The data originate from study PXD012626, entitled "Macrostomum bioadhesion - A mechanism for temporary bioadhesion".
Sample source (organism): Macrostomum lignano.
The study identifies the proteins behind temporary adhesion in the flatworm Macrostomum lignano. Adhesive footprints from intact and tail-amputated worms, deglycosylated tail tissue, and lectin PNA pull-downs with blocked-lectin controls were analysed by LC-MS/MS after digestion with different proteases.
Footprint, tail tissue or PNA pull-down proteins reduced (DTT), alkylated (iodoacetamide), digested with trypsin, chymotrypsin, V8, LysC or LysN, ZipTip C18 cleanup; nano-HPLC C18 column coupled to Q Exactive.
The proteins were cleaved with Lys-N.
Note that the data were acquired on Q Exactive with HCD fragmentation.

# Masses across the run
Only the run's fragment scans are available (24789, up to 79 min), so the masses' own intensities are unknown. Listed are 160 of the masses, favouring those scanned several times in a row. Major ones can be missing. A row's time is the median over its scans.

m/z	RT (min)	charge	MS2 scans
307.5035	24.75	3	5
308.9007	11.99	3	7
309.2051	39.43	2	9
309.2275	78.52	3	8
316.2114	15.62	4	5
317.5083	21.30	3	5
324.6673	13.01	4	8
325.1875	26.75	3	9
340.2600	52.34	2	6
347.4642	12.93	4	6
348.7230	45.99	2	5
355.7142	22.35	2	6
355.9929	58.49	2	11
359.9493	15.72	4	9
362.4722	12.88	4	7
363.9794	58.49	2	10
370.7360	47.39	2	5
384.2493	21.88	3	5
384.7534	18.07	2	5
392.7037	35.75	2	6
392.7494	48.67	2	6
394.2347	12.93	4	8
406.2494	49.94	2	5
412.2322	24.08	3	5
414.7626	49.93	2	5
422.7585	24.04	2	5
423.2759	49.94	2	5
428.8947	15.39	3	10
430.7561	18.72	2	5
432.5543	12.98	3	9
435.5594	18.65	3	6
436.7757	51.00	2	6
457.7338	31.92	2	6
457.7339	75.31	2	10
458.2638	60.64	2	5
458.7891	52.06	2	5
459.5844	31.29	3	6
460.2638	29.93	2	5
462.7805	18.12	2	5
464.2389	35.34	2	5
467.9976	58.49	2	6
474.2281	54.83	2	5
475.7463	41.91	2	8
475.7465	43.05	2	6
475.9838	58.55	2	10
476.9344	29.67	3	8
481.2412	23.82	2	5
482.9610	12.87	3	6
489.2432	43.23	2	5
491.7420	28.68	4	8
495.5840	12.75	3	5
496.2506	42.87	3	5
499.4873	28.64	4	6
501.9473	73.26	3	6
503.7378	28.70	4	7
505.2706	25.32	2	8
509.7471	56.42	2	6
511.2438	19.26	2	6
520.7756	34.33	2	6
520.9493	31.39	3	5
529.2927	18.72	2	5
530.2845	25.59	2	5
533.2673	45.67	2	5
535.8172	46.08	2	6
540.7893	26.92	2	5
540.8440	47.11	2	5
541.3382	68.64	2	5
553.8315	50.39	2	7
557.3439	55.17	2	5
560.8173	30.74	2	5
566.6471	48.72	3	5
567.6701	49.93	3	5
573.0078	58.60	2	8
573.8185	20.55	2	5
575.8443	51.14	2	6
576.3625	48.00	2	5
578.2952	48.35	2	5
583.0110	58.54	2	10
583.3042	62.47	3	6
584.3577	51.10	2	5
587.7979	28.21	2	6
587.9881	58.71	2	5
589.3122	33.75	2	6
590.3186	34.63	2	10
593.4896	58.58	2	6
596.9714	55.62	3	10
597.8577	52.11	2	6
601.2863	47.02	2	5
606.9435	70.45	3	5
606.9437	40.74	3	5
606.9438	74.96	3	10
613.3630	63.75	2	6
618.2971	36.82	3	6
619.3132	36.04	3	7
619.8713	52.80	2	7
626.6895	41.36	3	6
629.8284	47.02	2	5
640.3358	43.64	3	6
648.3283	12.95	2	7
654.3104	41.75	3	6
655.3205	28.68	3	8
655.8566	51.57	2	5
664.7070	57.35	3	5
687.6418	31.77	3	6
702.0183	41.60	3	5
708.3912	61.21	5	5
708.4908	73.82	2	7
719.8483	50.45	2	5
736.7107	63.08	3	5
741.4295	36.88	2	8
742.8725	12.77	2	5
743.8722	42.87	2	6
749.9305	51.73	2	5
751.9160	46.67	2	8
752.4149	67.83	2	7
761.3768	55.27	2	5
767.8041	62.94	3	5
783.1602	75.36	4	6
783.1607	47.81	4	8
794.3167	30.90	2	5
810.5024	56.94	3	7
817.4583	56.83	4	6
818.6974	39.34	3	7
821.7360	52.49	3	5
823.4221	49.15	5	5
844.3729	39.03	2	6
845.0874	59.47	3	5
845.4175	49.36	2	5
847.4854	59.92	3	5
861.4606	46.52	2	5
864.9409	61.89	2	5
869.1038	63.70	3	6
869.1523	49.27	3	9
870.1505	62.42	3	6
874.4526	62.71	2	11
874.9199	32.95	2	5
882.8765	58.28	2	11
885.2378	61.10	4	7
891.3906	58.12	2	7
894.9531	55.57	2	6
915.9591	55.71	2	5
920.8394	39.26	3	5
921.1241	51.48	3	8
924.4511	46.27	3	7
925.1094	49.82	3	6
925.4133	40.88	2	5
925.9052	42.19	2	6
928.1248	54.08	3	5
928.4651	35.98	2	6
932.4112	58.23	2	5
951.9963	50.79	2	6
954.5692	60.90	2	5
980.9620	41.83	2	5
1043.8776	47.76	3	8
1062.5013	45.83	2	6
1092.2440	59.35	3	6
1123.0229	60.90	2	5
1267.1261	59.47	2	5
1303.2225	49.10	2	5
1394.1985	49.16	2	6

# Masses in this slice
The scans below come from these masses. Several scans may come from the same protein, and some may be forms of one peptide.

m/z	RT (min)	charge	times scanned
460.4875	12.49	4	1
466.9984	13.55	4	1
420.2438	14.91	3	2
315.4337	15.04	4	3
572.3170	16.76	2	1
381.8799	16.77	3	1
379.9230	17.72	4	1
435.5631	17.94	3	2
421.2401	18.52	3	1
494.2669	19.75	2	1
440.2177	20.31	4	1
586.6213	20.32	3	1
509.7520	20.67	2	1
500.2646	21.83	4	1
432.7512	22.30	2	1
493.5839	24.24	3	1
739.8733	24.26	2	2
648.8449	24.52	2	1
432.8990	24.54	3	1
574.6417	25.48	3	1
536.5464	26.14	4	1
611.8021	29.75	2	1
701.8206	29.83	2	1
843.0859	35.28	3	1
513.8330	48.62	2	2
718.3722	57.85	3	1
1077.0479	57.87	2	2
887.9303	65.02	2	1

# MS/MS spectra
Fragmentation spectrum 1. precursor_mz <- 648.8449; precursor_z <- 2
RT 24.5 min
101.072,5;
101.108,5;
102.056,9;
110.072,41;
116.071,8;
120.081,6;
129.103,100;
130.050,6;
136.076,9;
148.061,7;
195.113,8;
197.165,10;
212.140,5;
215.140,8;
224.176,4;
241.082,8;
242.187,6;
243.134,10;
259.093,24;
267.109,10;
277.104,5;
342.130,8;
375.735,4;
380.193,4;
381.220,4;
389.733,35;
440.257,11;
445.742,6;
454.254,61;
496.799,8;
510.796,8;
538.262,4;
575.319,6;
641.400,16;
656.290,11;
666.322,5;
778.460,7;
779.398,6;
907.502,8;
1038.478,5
Top hit: KIQTAVHEIEE (near certain)
Annotated peaks: 148.06 y1, 277.10 y2, 656.29 y5, 242.19 b2, 641.40 b6, 778.46 b7, 389.73 b7^2+, 907.50 b8, 454.25 b8^2+, 510.80 b9^2+, 575.32 b10^2+, 130.05 y1-H2O, 259.09 y2-H2O, 1038.48 y9-NH3, 224.18 b2-H2O, 381.22 b7-NH3^2+, 445.74 b8-NH3^2+, 101.11 a1, 215.14 internal-EI-CO, 243.13 internal-EI, 267.11 internal-HE, 380.19 internal-HEI, 101.07 imm(Q), 102.06 imm(E), 110.07 imm(H)

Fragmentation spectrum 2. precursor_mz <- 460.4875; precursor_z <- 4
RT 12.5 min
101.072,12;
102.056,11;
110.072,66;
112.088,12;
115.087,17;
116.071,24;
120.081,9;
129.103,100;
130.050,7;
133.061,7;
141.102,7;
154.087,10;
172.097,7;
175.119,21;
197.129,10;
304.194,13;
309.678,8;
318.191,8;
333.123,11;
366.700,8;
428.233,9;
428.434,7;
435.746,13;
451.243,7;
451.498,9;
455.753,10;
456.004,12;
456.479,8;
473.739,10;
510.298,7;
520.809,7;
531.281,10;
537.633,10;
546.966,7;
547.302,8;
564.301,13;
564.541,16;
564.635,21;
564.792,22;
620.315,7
Top hit: KRVNHNVVDRC[Carbamidomethyl]KPC[Carbamidomethyl]G (toss-up)
Annotated peaks: 333.12 y3, 318.19 b5^2+, 309.68 b5-NH3^2+, 366.70 b6-NH3^2+, 110.07 imm(H), 112.09 imm(R-NH3)

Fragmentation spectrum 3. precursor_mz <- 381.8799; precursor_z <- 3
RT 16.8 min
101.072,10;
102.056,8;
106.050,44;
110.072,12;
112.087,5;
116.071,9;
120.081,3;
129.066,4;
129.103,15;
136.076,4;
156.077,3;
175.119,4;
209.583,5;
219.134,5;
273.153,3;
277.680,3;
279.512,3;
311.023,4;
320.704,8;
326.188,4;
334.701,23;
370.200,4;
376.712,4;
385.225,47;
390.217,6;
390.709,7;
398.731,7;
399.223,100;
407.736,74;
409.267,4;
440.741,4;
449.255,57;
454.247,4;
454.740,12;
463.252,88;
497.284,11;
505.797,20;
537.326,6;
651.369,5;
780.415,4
Top hit: RRLQNEQLS (near certain)
Annotated peaks: 106.05 y1, 219.13 y2, 277.68 b4^2+, 334.70 b5^2+, 399.22 b6^2+, 463.25 b7^2+, 409.27 b3-NH3, 537.33 b4-NH3, 651.37 b5-NH3, 326.19 b5-NH3^2+, 780.42 b6-NH3, 390.22 b6-H2O^2+, 390.71 b6-NH3^2+, 454.25 b7-H2O^2+, 454.74 b7-NH3^2+, 101.07 imm(Q), 102.06 imm(E), 112.09 imm(R-NH3)

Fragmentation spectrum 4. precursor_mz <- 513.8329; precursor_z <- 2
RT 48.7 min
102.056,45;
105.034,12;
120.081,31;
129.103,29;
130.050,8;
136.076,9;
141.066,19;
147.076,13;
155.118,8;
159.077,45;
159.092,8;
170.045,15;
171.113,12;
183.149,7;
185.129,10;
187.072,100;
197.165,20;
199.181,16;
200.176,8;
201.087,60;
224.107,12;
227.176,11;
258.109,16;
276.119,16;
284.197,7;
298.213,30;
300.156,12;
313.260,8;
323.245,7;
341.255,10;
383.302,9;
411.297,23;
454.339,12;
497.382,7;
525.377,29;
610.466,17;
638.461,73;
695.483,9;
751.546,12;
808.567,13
Top hit: KVLLALIGEA (near certain)
Annotated peaks: 276.12 y3, 341.26 b3, 454.34 b4, 525.38 b5, 638.46 b6, 751.55 b7, 808.57 b8, 201.09 y2-H2O, 258.11 y3-H2O, 323.25 b3-H2O, 200.18 a2, 313.26 a3, 497.38 a5, 610.47 a6, 284.20 internal-LIG, 298.21 internal-LLA, 300.16 internal-IGE, 411.30 internal-LLAL, 102.06 imm(E)

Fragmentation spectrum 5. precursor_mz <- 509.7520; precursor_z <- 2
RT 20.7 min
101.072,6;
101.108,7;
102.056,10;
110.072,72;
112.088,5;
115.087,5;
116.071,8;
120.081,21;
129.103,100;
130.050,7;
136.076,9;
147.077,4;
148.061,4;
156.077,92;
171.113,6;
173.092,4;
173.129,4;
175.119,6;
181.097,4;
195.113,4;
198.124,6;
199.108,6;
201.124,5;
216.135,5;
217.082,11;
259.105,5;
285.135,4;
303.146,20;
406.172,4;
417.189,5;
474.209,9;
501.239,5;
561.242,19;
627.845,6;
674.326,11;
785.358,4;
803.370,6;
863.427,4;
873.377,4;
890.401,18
Top hit: KSELSGNFH (near certain)
Annotated peaks: 156.08 y1, 303.15 y2, 417.19 y3, 474.21 y4, 561.24 y5, 674.33 y6, 803.37 y7, 890.40 y8, 216.14 b2, 863.43 b8, 285.14 y2-H2O, 785.36 y7-H2O, 873.38 y8-NH3, 198.12 b2-H2O, 199.11 b2-NH3, 101.11 a1, 501.24 parent-NH3^2+, 173.13 internal-LS-CO, 201.12 internal-LS, 217.08 internal-SE, 259.11 internal-SGN, 406.17 internal-SGNF, 102.06 imm(E), 110.07 imm(H), 120.08 imm(F)

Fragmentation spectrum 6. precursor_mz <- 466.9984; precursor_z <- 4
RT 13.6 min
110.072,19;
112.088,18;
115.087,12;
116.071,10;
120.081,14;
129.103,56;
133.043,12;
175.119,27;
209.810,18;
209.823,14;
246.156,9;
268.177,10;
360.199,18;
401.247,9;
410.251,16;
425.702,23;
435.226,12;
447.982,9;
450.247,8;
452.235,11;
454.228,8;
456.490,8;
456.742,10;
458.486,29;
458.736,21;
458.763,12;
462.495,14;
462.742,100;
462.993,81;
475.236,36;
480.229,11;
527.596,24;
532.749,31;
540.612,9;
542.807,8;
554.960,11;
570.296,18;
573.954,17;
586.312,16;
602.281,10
Top hit: KRFVNRDVSC[Carbamidomethyl]SRNAR (near certain)
Annotated peaks: 175.12 y1, 246.16 y2, 360.20 y3, 425.70 y7^2+, 475.24 y8^2+, 532.75 y9^2+, 527.60 y13^3+, 401.25 b6^2+, 458.76 b7^2+, 540.61 b13^3+, 586.31 y5-NH3, 602.28 y10-NH3^2+, 268.18 b2-NH3, 450.25 b7-NH3^2+, 542.81 b9-H2O^2+, 462.50 parent-H2O^4+, 462.74 parent-NH3^4+, 112.09 imm(R-NH3), 120.08 imm(F), 133.04 imm(C(cam)), 462.99 parent-NH3^4+ 13C

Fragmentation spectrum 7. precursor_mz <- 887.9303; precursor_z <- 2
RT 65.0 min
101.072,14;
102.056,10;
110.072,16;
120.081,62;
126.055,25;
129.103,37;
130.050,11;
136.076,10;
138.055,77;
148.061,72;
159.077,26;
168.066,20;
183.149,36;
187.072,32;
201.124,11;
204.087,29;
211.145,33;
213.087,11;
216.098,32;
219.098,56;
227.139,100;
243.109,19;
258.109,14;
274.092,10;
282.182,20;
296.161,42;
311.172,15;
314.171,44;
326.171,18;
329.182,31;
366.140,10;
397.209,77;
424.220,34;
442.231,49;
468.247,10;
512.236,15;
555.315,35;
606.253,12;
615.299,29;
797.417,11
Top hit: [Acetyl]-ALSQINQTFDPLADAE (near certain)
Annotated peaks: 148.06 y1, 219.10 y2, 615.30 y6, 227.14 b2, 314.17 b3, 442.23 b4, 555.32 b5, 797.42 b7, 130.05 y1-H2O, 296.16 b3-H2O, 424.22 b4-H2O, 159.08 internal-AD-CO, 183.15 internal-PL-CO, 187.07 internal-AD, 201.12 internal-LS, 211.15 internal-PL, 213.09 internal-DP, 216.10 internal-SQ, 243.11 internal-NQ, 258.11 internal-ADA, 282.18 internal-PLA, 311.17 internal-LSQ-H2O, 326.17 internal-DPL, 329.18 internal-LSQ, 397.21 internal-DPLA, 468.25 internal-PLADA, 101.07 imm(Q), 102.06 imm(E), 120.08 imm(F)

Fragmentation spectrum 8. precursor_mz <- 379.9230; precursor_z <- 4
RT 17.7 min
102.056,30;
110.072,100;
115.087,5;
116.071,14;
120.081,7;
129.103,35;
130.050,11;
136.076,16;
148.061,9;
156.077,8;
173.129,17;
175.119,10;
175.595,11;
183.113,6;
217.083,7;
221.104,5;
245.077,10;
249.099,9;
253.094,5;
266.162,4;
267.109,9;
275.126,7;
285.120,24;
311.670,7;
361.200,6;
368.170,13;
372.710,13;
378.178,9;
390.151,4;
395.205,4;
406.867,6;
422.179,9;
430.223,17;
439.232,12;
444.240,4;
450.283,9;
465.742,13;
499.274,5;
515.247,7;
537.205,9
Top hit: KEHLEDEVDHHE (very likely)
Annotated peaks: 148.06 y1, 285.12 y2, 422.18 y3, 537.21 y4, 395.21 b3, 130.05 y1-H2O, 267.11 y2-H2O, 378.18 b3-NH3, 368.17 b6-NH3^2+, 390.15 internal-DHH, 102.06 imm(E), 110.07 imm(H)

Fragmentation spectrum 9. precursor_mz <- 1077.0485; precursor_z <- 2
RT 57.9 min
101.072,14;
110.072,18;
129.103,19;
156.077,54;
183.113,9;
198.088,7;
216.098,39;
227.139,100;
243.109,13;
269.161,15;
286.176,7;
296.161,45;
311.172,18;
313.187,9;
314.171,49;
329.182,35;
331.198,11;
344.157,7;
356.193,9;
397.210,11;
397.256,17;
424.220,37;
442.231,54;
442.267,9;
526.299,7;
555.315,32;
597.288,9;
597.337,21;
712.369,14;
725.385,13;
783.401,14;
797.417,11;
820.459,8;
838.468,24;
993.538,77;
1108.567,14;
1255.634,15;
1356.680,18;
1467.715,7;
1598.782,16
Compared with scan 7, this peptide measures about 378.24 Da heavier. The peaks in common include scan 7's b2, b3, b4, b5 and b7. Shifted by that mass: scan 7's y1 to 526.30 (y4 here), y2 to 597.34 (y5 here), y6 to 993.54 (y9 here).
Top hit: [Acetyl]-ALSQINQTFDPLADAEKLH (near certain)
Annotated peaks: 156.08 y1, 269.16 y2, 397.26 y3, 526.30 y4, 597.34 y5, 712.37 y6, 783.40 y7, 993.54 y9, 1108.57 y10, 1255.63 y11, 1356.68 y12, 1598.78 y14, 227.14 b2, 314.17 b3, 442.23 b4, 555.32 b5, 797.42 b7, 1467.72 y13-NH3, 296.16 b3-H2O, 424.22 b4-H2O, 286.18 a3, 198.09 internal-SQ-H2O, 216.10 internal-SQ, 243.11 internal-NQ, 311.17 internal-LSQ-H2O, 329.18 internal-LSQ, 344.16 internal-NQT, 356.19 internal-QIN, 397.21 internal-DPLA, 442.27 internal-LSQI, 597.29 internal-PLADAE, 101.07 imm(Q), 110.07 imm(H)

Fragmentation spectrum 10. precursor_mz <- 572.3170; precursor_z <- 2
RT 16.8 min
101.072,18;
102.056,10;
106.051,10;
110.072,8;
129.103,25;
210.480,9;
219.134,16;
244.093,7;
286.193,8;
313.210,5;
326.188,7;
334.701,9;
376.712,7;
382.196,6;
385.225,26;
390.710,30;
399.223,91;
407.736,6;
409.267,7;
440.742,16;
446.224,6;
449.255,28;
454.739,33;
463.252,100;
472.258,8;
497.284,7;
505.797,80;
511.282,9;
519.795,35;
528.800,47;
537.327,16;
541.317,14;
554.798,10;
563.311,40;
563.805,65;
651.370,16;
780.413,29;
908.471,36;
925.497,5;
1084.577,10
Same neutral mass as scan 3, in a different charge state and at about the same time. Shared peaks include that scan's b5^2+, b6^2+, b7^2+, y1 and y2.
Top hit: RRLQNEQLS (near certain)
Annotated peaks: 106.05 y1, 219.13 y2, 313.21 b2, 334.70 b5^2+, 399.22 b6^2+, 925.50 b7, 463.25 b7^2+, 519.80 b8^2+, 409.27 b3-NH3, 537.33 b4-NH3, 651.37 b5-NH3, 326.19 b5-NH3^2+, 780.41 b6-NH3, 390.71 b6-NH3^2+, 908.47 b7-NH3, 454.74 b7-NH3^2+, 511.28 b8-NH3^2+, 563.31 parent-H2O^2+, 563.81 parent-NH3^2+, 244.09 internal-NE, 101.07 imm(Q), 102.06 imm(E)

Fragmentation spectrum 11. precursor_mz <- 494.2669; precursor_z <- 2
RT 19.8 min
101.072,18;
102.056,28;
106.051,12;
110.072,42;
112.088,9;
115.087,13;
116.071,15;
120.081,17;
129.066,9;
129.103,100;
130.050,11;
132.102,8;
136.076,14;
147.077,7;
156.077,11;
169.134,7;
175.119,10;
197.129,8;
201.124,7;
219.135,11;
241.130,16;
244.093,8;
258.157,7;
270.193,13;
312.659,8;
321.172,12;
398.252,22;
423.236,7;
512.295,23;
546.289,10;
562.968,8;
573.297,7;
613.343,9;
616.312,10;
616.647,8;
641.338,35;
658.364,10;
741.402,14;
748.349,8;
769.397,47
Compared with scan 3, the neutral mass is about 156.10 Da lighter. Recurring here: scan 3's y1 and y2. Moved by the same mass, divided by the ion's charge: scan 3's b6^2+ to 321.17 (b5^2+ here).
Top hit: RLQNEQLS (near certain)
Annotated peaks: 106.05 y1, 219.14 y2, 270.19 b2, 398.25 b3, 512.30 b4, 641.34 b5, 321.17 b5^2+, 769.40 b6, 201.12 y2-H2O, 312.66 b5-NH3^2+, 613.34 a5, 741.40 a6, 101.07 imm(Q), 102.06 imm(E), 112.09 imm(R-NH3)

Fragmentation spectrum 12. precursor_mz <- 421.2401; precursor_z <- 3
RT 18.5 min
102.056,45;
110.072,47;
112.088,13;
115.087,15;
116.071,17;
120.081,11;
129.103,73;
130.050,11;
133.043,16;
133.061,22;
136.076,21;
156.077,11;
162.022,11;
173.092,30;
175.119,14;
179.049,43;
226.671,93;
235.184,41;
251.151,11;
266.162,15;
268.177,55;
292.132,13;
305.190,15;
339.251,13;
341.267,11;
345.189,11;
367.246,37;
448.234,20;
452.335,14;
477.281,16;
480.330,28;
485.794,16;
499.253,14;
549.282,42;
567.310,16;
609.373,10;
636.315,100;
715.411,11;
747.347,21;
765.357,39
Top hit: KRVIESTRIC[Carbamidomethyl] (near certain)
Annotated peaks: 179.05 y1, 292.13 y2, 448.23 y3, 549.28 y4, 636.32 y5, 765.36 y6, 567.31 y9^2+, 485.79 b8^2+, 747.35 y6-H2O, 268.18 b2-NH3, 367.25 b3-NH3, 480.33 b4-NH3, 609.37 b5-NH3, 305.19 b5-NH3^2+, 477.28 b8-NH3^2+, 345.19 internal-STR, 102.06 imm(E), 112.09 imm(R-NH3), 133.04 imm(C(cam))

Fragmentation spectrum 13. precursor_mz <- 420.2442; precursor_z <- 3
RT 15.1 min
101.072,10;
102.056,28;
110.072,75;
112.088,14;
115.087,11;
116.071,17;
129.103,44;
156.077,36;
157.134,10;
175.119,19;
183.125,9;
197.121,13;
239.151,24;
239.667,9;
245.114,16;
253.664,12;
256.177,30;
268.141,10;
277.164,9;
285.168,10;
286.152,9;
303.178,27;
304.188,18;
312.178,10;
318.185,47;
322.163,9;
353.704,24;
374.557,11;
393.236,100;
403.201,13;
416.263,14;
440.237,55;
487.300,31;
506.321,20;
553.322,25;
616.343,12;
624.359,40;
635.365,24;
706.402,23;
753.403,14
Top hit: VRHLEAIQRH (near certain)
Annotated peaks: 156.08 y1, 312.18 y2, 440.24 y3, 553.32 y4, 277.16 y4^2+, 624.36 y5, 753.40 y6, 256.18 b2, 393.24 b3, 197.12 b3^2+, 506.32 b4, 253.66 b4^2+, 635.37 b5, 318.19 b5^2+, 706.40 b6, 353.70 b6^2+, 239.15 b2-NH3, 285.17 internal-QR, 101.07 imm(Q), 102.06 imm(E), 110.07 imm(H), 112.09 imm(R-NH3)

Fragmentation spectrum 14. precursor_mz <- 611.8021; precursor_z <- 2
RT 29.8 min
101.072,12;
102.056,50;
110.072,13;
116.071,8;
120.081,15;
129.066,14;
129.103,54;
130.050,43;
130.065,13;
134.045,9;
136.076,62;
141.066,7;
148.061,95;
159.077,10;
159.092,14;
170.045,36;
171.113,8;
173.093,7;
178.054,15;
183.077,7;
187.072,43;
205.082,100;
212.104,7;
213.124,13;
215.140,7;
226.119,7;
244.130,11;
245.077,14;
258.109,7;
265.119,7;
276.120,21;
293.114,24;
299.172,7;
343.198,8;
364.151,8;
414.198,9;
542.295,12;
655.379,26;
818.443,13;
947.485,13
Top hit: KDVQALYEAGE (near certain)
Annotated peaks: 148.06 y1, 205.08 y2, 276.12 y3, 244.13 b2, 343.20 b3, 542.30 b5, 655.38 b6, 818.44 b7, 947.49 b8, 130.05 y1-H2O, 187.07 y2-H2O, 258.11 y3-H2O, 226.12 b2-H2O, 129.07 internal-AG, 265.12 internal-YE-CO, 293.11 internal-YE, 299.17 internal-VQA, 364.15 internal-YEA, 414.20 internal-DVQA, 101.07 imm(Q), 102.06 imm(E), 136.08 imm(Y)

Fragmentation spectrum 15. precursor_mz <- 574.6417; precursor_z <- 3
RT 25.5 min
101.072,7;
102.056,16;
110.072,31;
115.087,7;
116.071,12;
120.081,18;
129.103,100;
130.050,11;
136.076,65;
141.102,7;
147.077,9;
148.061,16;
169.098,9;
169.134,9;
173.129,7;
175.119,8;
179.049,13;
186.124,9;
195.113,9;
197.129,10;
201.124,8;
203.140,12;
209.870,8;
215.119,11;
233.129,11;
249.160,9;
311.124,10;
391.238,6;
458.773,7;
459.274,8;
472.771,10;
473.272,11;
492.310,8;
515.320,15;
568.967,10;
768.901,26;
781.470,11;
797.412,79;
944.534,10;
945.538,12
Top hit: KGPNRNAGYVRVVYE (very likely)
Annotated peaks: 148.06 y1, 311.12 y2, 768.90 y13^2+, 797.41 y14^2+, 186.12 b2, 130.05 y1-H2O, 169.10 b2-NH3, 568.97 parent-NH3^3+, 102.06 imm(E), 136.08 imm(Y)

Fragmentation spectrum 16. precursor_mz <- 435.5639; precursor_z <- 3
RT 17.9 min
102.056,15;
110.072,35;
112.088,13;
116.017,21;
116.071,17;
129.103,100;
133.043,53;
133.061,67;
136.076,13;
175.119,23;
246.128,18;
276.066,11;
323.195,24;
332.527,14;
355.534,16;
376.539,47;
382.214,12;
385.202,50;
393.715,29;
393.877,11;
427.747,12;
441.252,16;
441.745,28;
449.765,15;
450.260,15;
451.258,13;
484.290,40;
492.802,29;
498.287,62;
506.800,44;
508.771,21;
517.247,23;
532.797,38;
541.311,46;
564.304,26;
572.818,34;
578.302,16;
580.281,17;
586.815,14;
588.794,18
Top hit: KDRETRILC[Carbamidomethyl]N (very likely)
Annotated peaks: 133.06 y1, 588.79 y9^2+, 393.72 b6^2+, 450.26 b7^2+, 506.80 b8^2+, 586.82 b9^2+, 276.07 y2-NH3, 580.28 y9-NH3^2+, 385.20 b6-NH3^2+, 441.25 b7-H2O^2+, 441.75 b7-NH3^2+, 498.29 b8-NH3^2+, 578.30 b9-NH3^2+, 102.06 imm(E), 112.09 imm(R-NH3), 133.04 imm(C(cam))

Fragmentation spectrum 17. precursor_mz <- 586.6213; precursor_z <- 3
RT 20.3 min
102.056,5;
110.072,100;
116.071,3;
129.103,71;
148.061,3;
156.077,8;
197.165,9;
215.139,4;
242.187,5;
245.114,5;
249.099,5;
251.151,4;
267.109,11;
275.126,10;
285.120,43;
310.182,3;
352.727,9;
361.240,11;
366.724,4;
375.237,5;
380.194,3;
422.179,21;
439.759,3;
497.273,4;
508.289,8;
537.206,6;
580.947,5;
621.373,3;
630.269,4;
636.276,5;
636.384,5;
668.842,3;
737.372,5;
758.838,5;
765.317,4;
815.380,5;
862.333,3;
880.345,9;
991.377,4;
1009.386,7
Compared with scan 8, this peptide measures about 241.18 Da heavier. The peaks in common include that scan's y1, y2, y3 and y4. Shifted by that mass: that scan's b3 to 636.38 (b5 here).
Top hit: KLKEHLEDEVDHHE (near certain)
Annotated peaks: 148.06 y1, 285.12 y2, 422.18 y3, 537.21 y4, 636.28 y5, 765.32 y6, 880.35 y7, 1009.39 y8, 630.27 y10^2+, 758.84 y12^2+, 815.38 y13^2+, 242.19 b2, 636.38 b5, 375.24 b6^2+, 439.76 b7^2+, 497.27 b8^2+, 668.84 b11^2+, 737.37 b12^2+, 267.11 y2-H2O, 862.33 y7-H2O, 991.38 y8-H2O, 310.18 b5-NH3^2+, 366.72 b6-NH3^2+, 580.95 parent-NH3^3+, 251.15 internal-HL, 275.13 internal-HH, 380.19 internal-EHL, 508.29 internal-LKEH, 102.06 imm(E), 110.07 imm(H)

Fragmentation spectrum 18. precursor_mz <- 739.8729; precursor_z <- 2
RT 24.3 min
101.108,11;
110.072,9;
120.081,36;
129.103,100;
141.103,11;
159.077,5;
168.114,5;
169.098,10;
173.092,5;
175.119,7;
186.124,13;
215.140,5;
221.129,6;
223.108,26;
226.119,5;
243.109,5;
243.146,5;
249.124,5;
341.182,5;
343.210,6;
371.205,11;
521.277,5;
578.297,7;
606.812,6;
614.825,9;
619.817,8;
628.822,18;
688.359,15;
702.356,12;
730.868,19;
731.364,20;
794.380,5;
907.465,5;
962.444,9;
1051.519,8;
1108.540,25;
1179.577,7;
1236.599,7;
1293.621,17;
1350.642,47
Top hit: KGGGAGGSIREAGGTFG (near certain)
Annotated peaks: 223.11 y2, 794.38 y8, 907.47 y9, 1051.52 y11, 1108.54 y12, 1179.58 y13, 1236.60 y14, 1293.62 y15, 1350.64 y16, 186.12 b2, 243.15 b3, 371.21 b5, 521.28 b12^2+, 578.30 b14^2+, 628.82 b15^2+, 702.36 b16^2+, 168.11 b2-H2O, 169.10 b2-NH3, 226.12 b3-NH3, 619.82 b15-H2O^2+, 101.11 a1, 343.21 a5, 730.87 parent-H2O^2+, 731.36 parent-NH3^2+, 159.08 internal-GT, 221.13 internal-TF-CO, 243.11 internal-GGGA, 249.12 internal-TF, 120.08 imm(F)

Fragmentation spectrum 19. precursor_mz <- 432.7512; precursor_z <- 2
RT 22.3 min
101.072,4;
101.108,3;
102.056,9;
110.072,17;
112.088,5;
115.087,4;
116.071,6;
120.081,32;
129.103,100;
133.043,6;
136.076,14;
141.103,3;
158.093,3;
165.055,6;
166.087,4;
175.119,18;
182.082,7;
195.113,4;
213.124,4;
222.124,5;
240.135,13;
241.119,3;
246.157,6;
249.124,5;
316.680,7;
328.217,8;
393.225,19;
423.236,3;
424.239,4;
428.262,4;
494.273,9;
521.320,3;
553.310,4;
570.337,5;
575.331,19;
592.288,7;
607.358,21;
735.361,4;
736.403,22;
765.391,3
Top hit: KELAFTR (near certain)
Annotated peaks: 175.12 y1, 423.24 y3, 494.27 y4, 607.36 y5, 736.40 y6, 158.09 y1-NH3, 240.14 b2-H2O, 241.12 b2-NH3, 213.12 b4-NH3^2+, 101.11 a1, 424.24 parent-NH3^2+, 102.06 imm(E), 112.09 imm(R-NH3), 120.08 imm(F)

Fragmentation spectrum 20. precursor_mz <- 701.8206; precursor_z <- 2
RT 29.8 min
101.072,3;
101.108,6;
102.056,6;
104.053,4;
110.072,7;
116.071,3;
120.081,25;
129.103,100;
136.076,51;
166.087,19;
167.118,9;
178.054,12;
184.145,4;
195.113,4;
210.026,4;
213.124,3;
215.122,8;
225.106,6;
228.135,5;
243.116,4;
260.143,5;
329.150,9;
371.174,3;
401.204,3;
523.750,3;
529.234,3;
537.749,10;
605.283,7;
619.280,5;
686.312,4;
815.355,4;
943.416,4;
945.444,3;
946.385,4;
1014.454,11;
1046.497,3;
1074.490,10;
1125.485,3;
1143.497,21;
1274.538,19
Top hit: KMEAAREEEYF (near certain)
Annotated peaks: 166.09 y1, 329.15 y2, 943.42 y7, 1014.45 y8, 1143.50 y9, 1274.54 y10, 260.14 b2, 945.44 b8, 1074.49 b9, 537.75 b9^2+, 619.28 b10^2+, 1125.49 y9-H2O, 243.12 b2-NH3, 371.17 b3-H2O, 529.23 b9-NH3^2+, 101.11 a1, 1046.50 a9, 102.06 imm(E), 104.05 imm(M), 120.08 imm(F), 136.08 imm(Y)

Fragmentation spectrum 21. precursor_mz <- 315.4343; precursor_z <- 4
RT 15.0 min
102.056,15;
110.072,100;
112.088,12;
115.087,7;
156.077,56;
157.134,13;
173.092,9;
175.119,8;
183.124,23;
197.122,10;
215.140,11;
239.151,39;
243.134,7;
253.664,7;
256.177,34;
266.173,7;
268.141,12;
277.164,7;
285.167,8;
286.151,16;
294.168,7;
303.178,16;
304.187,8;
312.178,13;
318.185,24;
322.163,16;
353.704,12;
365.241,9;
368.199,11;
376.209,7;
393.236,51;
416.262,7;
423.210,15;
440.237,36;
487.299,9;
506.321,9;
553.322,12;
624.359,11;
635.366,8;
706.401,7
The same neutral mass as scan 13, at another charge and at about the same time. The peaks in common include that scan's b6, b6^2+, y1, y2, y3, y4, y4^2+ and y5.
Top hit: VRHLEAIQRH (near certain)
Annotated peaks: 156.08 y1, 312.18 y2, 440.24 y3, 553.32 y4, 277.16 y4^2+, 624.36 y5, 256.18 b2, 393.24 b3, 197.12 b3^2+, 506.32 b4, 253.66 b4^2+, 635.37 b5, 318.19 b5^2+, 706.40 b6, 353.70 b6^2+, 294.17 y2-H2O, 423.21 y3-NH3, 368.20 y6-H2O^2+, 239.15 b2-NH3, 376.21 b3-NH3, 365.24 a3, 215.14 internal-LE-CO, 243.13 internal-LE, 285.17 internal-QR, 102.06 imm(E), 110.07 imm(H), 112.09 imm(R-NH3)

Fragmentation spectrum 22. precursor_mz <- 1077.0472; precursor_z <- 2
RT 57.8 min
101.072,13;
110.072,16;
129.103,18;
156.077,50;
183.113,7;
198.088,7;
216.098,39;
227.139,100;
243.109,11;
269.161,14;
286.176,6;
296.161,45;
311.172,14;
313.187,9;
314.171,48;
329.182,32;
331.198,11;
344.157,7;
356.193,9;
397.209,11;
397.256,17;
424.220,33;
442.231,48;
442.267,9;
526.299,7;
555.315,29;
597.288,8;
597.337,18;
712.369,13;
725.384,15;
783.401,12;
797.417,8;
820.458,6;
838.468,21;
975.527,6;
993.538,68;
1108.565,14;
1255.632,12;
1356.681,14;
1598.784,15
Same precursor as scan 9 and at about the same time. Recurring here: that scan's y5, y6, y7, y9, y10, y11, y12 and y14.
Top hit: [Acetyl]-ALSQINQTFDPLADAEKLH (near certain)
Annotated peaks: 156.08 y1, 269.16 y2, 397.26 y3, 526.30 y4, 597.34 y5, 712.37 y6, 783.40 y7, 993.54 y9, 1108.57 y10, 1255.63 y11, 1356.68 y12, 1598.78 y14, 227.14 b2, 314.17 b3, 442.23 b4, 555.32 b5, 797.42 b7, 975.53 y9-H2O, 296.16 b3-H2O, 424.22 b4-H2O, 286.18 a3, 198.09 internal-SQ-H2O, 216.10 internal-SQ, 243.11 internal-NQ, 311.17 internal-LSQ-H2O, 329.18 internal-LSQ, 344.16 internal-NQT, 356.19 internal-QIN, 397.21 internal-DPLA, 442.27 internal-LSQI, 597.29 internal-PLADAE, 101.07 imm(Q), 110.07 imm(H)

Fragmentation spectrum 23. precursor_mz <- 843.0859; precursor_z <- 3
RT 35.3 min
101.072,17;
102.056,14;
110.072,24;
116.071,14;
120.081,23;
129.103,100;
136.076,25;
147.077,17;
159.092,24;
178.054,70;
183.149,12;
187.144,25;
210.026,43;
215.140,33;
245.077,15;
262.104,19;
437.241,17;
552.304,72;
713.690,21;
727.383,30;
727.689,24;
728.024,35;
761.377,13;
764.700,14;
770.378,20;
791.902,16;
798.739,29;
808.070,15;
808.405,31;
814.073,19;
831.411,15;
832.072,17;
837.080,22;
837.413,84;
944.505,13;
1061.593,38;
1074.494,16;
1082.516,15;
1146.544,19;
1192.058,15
Top hit: KMEAAREEEYFRRLQNEQLS (toss-up)
Annotated peaks: 831.41 y7, 727.38 y11^2+, 791.90 y12^2+, 713.69 y17^3+, 1074.49 b9, 1082.52 b17-NH3^2+, 1146.54 b18-NH3^2+, 837.08 parent-H2O^3+, 837.41 parent-NH3^3+, 101.07 imm(Q), 102.06 imm(E), 120.08 imm(F), 136.08 imm(Y)

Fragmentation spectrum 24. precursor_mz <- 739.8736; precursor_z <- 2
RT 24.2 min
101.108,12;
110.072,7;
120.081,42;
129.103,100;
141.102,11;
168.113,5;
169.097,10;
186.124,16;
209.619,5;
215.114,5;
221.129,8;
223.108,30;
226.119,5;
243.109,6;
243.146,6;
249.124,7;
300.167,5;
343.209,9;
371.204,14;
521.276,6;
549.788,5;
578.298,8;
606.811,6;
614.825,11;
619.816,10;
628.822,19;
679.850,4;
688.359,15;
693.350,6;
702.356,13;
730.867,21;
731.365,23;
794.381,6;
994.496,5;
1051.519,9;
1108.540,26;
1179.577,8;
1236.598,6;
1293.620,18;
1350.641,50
Same precursor as scan 18 and at about the same time. Recurring here: that scan's y2, y8, y11, y12, y13, y14, y15 and y16.
Top hit: KGGGAGGSIREAGGTFG (near certain)
Annotated peaks: 223.11 y2, 794.38 y8, 994.50 y10, 1051.52 y11, 1108.54 y12, 1179.58 y13, 1236.60 y14, 1293.62 y15, 1350.64 y16, 186.12 b2, 243.15 b3, 300.17 b4, 371.20 b5, 521.28 b12^2+, 549.79 b13^2+, 578.30 b14^2+, 628.82 b15^2+, 702.36 b16^2+, 168.11 b2-H2O, 169.10 b2-NH3, 226.12 b3-NH3, 619.82 b15-H2O^2+, 693.35 b16-H2O^2+, 101.11 a1, 343.21 a5, 730.87 parent-H2O^2+, 731.37 parent-NH3^2+, 221.13 internal-TF-CO, 243.11 internal-GGGA, 249.12 internal-TF, 120.08 imm(F)

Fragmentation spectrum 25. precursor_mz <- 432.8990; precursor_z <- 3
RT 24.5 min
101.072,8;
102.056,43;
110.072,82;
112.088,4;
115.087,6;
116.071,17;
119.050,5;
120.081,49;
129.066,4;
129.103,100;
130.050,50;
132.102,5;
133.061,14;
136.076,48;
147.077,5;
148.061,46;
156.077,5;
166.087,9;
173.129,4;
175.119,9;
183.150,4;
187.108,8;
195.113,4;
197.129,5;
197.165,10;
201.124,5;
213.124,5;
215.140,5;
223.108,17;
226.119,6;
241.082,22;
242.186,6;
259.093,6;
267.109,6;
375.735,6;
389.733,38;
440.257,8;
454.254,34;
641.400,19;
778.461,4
The same neutral mass as scan 1, at another charge and at about the same time. Shared peaks include that scan's b2, b6, b7, b7^2+, b8^2+ and y1.
Top hit: KIQTAVHEIEE (near certain)
Annotated peaks: 148.06 y1, 242.19 b2, 641.40 b6, 778.46 b7, 389.73 b7^2+, 454.25 b8^2+, 130.05 y1-H2O, 259.09 y2-H2O, 101.07 imm(Q), 102.06 imm(E), 110.07 imm(H)

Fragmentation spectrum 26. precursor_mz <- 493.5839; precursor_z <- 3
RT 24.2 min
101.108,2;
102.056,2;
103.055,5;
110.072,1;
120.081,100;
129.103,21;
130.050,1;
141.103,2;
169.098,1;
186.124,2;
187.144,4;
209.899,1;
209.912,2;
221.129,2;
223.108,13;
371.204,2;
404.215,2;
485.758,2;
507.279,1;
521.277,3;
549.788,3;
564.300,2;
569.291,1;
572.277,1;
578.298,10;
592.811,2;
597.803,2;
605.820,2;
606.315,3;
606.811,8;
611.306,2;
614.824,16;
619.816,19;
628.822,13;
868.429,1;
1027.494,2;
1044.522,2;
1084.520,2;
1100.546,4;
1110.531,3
Same neutral mass as scan 18, in a different charge state and at about the same time. The peaks in common include that scan's b2, b5, b12^2+, b14^2+, b15^2+ and y2.
Top hit: KGGGAGGSIREAGGTFG (near certain)
Annotated peaks: 223.11 y2, 186.12 b2, 371.20 b5, 572.28 b8, 485.76 b11^2+, 521.28 b12^2+, 549.79 b13^2+, 578.30 b14^2+, 628.82 b15^2+, 169.10 b2-NH3, 569.29 b14-H2O^2+, 619.82 b15-H2O^2+, 101.11 a1, 102.06 imm(E), 120.08 imm(F)

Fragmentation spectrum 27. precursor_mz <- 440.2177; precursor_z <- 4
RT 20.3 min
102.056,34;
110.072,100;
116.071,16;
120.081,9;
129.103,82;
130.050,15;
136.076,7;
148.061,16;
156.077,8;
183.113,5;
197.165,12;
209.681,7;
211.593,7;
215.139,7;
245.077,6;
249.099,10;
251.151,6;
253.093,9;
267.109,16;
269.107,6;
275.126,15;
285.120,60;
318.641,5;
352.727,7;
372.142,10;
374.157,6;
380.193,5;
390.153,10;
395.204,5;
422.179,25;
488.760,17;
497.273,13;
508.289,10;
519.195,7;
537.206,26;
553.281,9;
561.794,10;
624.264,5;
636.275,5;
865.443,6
The same neutral mass as scan 17, at another charge and at about the same time. Recurring here: scan 17's b8^2+, y1, y2, y3, y4 and y5.
Top hit: KLKEHLEDEVDHHE (very likely)
Annotated peaks: 148.06 y1, 285.12 y2, 422.18 y3, 211.59 y3^2+, 537.21 y4, 269.11 y4^2+, 636.28 y5, 318.64 y5^2+, 497.27 b8^2+, 561.79 b9^2+, 130.05 y1-H2O, 267.11 y2-H2O, 519.20 y4-H2O, 374.16 y6-H2O^2+, 488.76 b8-NH3^2+, 553.28 b9-NH3^2+, 245.08 internal-ED, 251.15 internal-HL, 253.09 internal-DH, 275.13 internal-HH, 380.19 internal-EHL, 390.15 internal-DHH, 395.20 internal-KEH, 508.29 internal-LKEH, 102.06 imm(E), 110.07 imm(H)

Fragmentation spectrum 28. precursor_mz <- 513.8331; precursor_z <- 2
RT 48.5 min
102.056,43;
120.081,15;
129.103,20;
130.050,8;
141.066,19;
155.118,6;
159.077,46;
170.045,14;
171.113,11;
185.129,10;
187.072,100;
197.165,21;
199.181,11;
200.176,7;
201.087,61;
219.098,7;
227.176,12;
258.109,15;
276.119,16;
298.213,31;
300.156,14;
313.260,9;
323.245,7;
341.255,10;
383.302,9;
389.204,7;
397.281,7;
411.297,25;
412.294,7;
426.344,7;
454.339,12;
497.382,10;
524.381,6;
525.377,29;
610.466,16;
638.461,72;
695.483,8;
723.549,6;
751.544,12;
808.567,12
Same precursor as scan 4 and at about the same time. Shared peaks include scan 4's b3, b4, b5, b6, b7, b8 and y3.
Top hit: KVLLALIGEA (near certain)
Annotated peaks: 219.10 y2, 276.12 y3, 389.20 y4, 341.26 b3, 454.34 b4, 525.38 b5, 638.46 b6, 751.54 b7, 808.57 b8, 201.09 y2-H2O, 258.11 y3-H2O, 323.25 b3-H2O, 200.18 a2, 313.26 a3, 426.34 a4, 497.38 a5, 610.47 a6, 723.55 a7, 298.21 internal-LLA, 300.16 internal-IGE, 397.28 internal-VLLA, 411.30 internal-LLAL, 102.06 imm(E)

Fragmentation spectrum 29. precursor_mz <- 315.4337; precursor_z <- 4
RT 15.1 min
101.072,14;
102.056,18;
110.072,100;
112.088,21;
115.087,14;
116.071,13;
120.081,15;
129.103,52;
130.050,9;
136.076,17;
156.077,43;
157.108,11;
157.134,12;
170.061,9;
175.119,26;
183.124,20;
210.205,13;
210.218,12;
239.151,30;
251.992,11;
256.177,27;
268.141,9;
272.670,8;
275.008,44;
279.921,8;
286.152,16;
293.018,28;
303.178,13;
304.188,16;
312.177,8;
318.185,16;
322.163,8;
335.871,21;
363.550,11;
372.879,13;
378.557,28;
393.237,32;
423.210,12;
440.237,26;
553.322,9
Same precursor as scan 21 and at about the same time. The peaks in common include that scan's b2, b3, b5^2+, y1, y2, y3 and y4.
Top hit: VRHLEAIQRH (near certain)
Annotated peaks: 156.08 y1, 312.18 y2, 440.24 y3, 553.32 y4, 256.18 b2, 393.24 b3, 318.19 b5^2+, 423.21 y3-NH3, 239.15 b2-NH3, 101.07 imm(Q), 102.06 imm(E), 110.07 imm(H), 112.09 imm(R-NH3)

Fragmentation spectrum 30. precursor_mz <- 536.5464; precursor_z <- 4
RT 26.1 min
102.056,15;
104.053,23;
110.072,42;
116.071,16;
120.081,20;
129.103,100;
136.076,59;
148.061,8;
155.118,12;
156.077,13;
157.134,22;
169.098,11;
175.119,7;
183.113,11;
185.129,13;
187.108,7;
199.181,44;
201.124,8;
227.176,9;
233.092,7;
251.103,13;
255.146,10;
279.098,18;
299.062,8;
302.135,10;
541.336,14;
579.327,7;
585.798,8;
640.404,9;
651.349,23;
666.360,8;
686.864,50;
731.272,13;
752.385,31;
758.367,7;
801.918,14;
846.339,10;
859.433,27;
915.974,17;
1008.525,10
Top hit: KAIIDVMAHRPSHQRAEIA (very likely)
Annotated peaks: 1008.53 y9, 651.35 y11^2+, 686.86 y12^2+, 752.39 y13^2+, 801.92 y14^2+, 859.43 y15^2+, 915.97 y16^2+, 541.34 b5, 640.40 b6, 185.13 y2-H2O, 183.11 b2-NH3, 102.06 imm(E), 104.05 imm(M), 110.07 imm(H)

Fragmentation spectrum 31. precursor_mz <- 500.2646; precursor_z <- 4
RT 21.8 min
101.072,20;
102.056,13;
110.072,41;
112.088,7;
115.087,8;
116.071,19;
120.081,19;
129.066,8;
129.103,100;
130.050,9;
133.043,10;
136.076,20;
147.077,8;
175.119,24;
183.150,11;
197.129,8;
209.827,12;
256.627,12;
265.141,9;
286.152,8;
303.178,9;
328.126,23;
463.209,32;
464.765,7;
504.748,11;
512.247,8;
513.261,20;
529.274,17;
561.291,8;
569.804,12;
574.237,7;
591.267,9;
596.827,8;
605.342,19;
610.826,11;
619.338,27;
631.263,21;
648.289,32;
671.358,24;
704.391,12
Top hit: KREDQPDRIVIGQC[Carbamidomethyl]QR (near certain)
Annotated peaks: 175.12 y1, 303.18 y2, 463.21 y3, 591.27 y4, 648.29 y5, 671.36 y11^2+, 529.27 b4, 265.14 b4^2+, 513.26 b8^2+, 569.80 b9^2+, 619.34 b10^2+, 704.39 b12^2+, 286.15 y2-NH3, 574.24 y4-NH3, 631.26 y5-NH3, 512.25 b4-NH3, 256.63 b4-NH3^2+, 504.75 b8-NH3^2+, 561.29 b9-NH3^2+, 610.83 b10-NH3^2+, 101.07 imm(Q), 102.06 imm(E), 112.09 imm(R-NH3), 133.04 imm(C(cam))

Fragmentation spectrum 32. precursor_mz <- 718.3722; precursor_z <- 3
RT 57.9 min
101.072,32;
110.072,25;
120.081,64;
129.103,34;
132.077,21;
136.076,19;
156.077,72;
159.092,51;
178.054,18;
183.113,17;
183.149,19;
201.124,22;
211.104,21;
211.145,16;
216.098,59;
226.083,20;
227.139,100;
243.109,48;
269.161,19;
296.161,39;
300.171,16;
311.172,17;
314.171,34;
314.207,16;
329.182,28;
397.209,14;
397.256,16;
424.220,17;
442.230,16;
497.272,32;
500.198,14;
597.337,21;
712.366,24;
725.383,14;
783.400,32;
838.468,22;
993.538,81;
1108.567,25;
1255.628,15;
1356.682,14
Same neutral mass as scan 9, at another charge and at about the same time. Recurring here: scan 9's y3, y5, y6, y7, y9, y10, y11 and y12.
Top hit: [Acetyl]-ALSQINQTFDPLADAEKLH (near certain)
Annotated peaks: 156.08 y1, 269.16 y2, 397.26 y3, 597.34 y5, 712.37 y6, 783.40 y7, 993.54 y9, 497.27 y9^2+, 1108.57 y10, 1255.63 y11, 1356.68 y12, 227.14 b2, 314.17 b3, 442.23 b4, 296.16 b3-H2O, 424.22 b4-H2O, 183.11 internal-LS-H2O, 183.15 internal-PL-CO, 201.12 internal-LS, 211.15 internal-PL, 216.10 internal-SQ, 243.11 internal-NQ, 311.17 internal-LSQ-H2O, 329.18 internal-LSQ, 397.21 internal-DPLA, 101.07 imm(Q), 110.07 imm(H), 120.08 imm(F)

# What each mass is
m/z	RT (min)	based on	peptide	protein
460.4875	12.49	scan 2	KRVNHNVVDRC[Carbamidomethyl]KPC[Carbamidomethyl]G (uncertain)	GON domain-containing protein (A0A1I8G1P9), if the peptide is right
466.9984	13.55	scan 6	KRFVNRDVSC[Carbamidomethyl]SRNAR	GON domain-containing protein (A0A1I8G1P9)
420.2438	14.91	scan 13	VRHLEAIQRH	ATP synthase F1 subunit epsilon (A0A267GME3)
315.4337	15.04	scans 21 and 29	VRHLEAIQRH	ATP synthase F1 subunit epsilon (A0A267GME3)
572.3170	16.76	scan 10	RRLQNEQLS	ATP synthase F1 subunit epsilon (A0A267GME3)
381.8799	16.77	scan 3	RRLQNEQLS	ATP synthase F1 subunit epsilon (A0A267GME3)
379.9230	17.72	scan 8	KEHLEDEVDHHE	ATP synthase F1 subunit epsilon (A0A267GME3)
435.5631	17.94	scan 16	KDRETRILC[Carbamidomethyl]N	GON domain-containing protein (A0A1I8G1P9)
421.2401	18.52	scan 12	KRVIESTRIC[Carbamidomethyl]	GON domain-containing protein (A0A1I8G1P9)
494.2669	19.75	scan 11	RLQNEQLS	ATP synthase F1 subunit epsilon (A0A267GME3)
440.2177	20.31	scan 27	KLKEHLEDEVDHHE	ATP synthase F1 subunit epsilon (A0A267GME3)
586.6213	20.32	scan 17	KLKEHLEDEVDHHE	ATP synthase F1 subunit epsilon (A0A267GME3)
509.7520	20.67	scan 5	KSELSGNFH	Uncharacterized protein (A0A267GB27)
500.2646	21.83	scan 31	KREDQPDRIVIGQC[Carbamidomethyl]QR	GON domain-containing protein (A0A1I8G1P9)
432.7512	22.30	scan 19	KELAFTR	GON domain-containing protein (A0A1I8G1P9)
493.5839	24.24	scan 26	KGGGAGGSIREAGGTFG	ATP synthase F1 subunit epsilon (A0A267GME3)
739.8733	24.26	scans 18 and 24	KGGGAGGSIREAGGTFG	ATP synthase F1 subunit epsilon (A0A267GME3)
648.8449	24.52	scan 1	KIQTAVHEIEE	GON domain-containing protein (A0A1I8G1P9)
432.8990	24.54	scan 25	KIQTAVHEIEE	GON domain-containing protein (A0A1I8G1P9)
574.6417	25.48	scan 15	KGPNRNAGYVRVVYE	GON domain-containing protein (A0A1I8G1P9)
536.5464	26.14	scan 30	KAIIDVMAHRPSHQRAEIA	Uncharacterized protein (A0A267GB27)
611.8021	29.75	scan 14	KDVQALYEAGE	Uncharacterized protein (A0A267GB27)
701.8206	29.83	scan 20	KMEAAREEEYF	ATP synthase F1 subunit epsilon (A0A267GME3)
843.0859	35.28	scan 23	KMEAAREEEYFRRLQNEQLS (uncertain)	ATP synthase F1 subunit epsilon (A0A267GME3), if the peptide is right
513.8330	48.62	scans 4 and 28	KVLLALIGEA	Uncharacterized protein (A0A267GB27)
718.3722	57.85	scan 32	[Acetyl]-ALSQINQTFDPLADAEKLH	Uncharacterized protein (A0A267GB27)
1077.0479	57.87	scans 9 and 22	[Acetyl]-ALSQINQTFDPLADAEKLH	Uncharacterized protein (A0A267GB27)
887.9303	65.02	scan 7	[Acetyl]-ALSQINQTFDPLADAE	Uncharacterized protein (A0A267GB27)

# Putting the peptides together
- Scans 1, 6, 12, 15, 16, 19, 25 and 31: 7 peptides of GON domain-containing protein (A0A1I8G1P9). These scans cover residues 421-430, 1127-1141, 1494-1524, 3581-3590, 3735-3741 and 3921-3931 of its 4800 residues. Scan 2 may belong here too.
- Scans 3, 8, 10, 11, 13, 17, 18, 20, 21, 24, 26, 27 and 29: 7 peptides of ATP synthase F1 subunit epsilon (BOX15_Mlig021519g1, A0A267GME3). These scans cover residues 133-183 and 187-196 of its 215 residues. Scan 23 may belong here too.
- Scans 4, 5, 7, 9, 14, 22, 28, 30 and 32: 6 peptides of Uncharacterized protein (BOX15_Mlig017507g1, A0A267GB27). These scans cover residues 2-20, 31-49, 65-73, 170-180 and 306-315 of its 315 residues.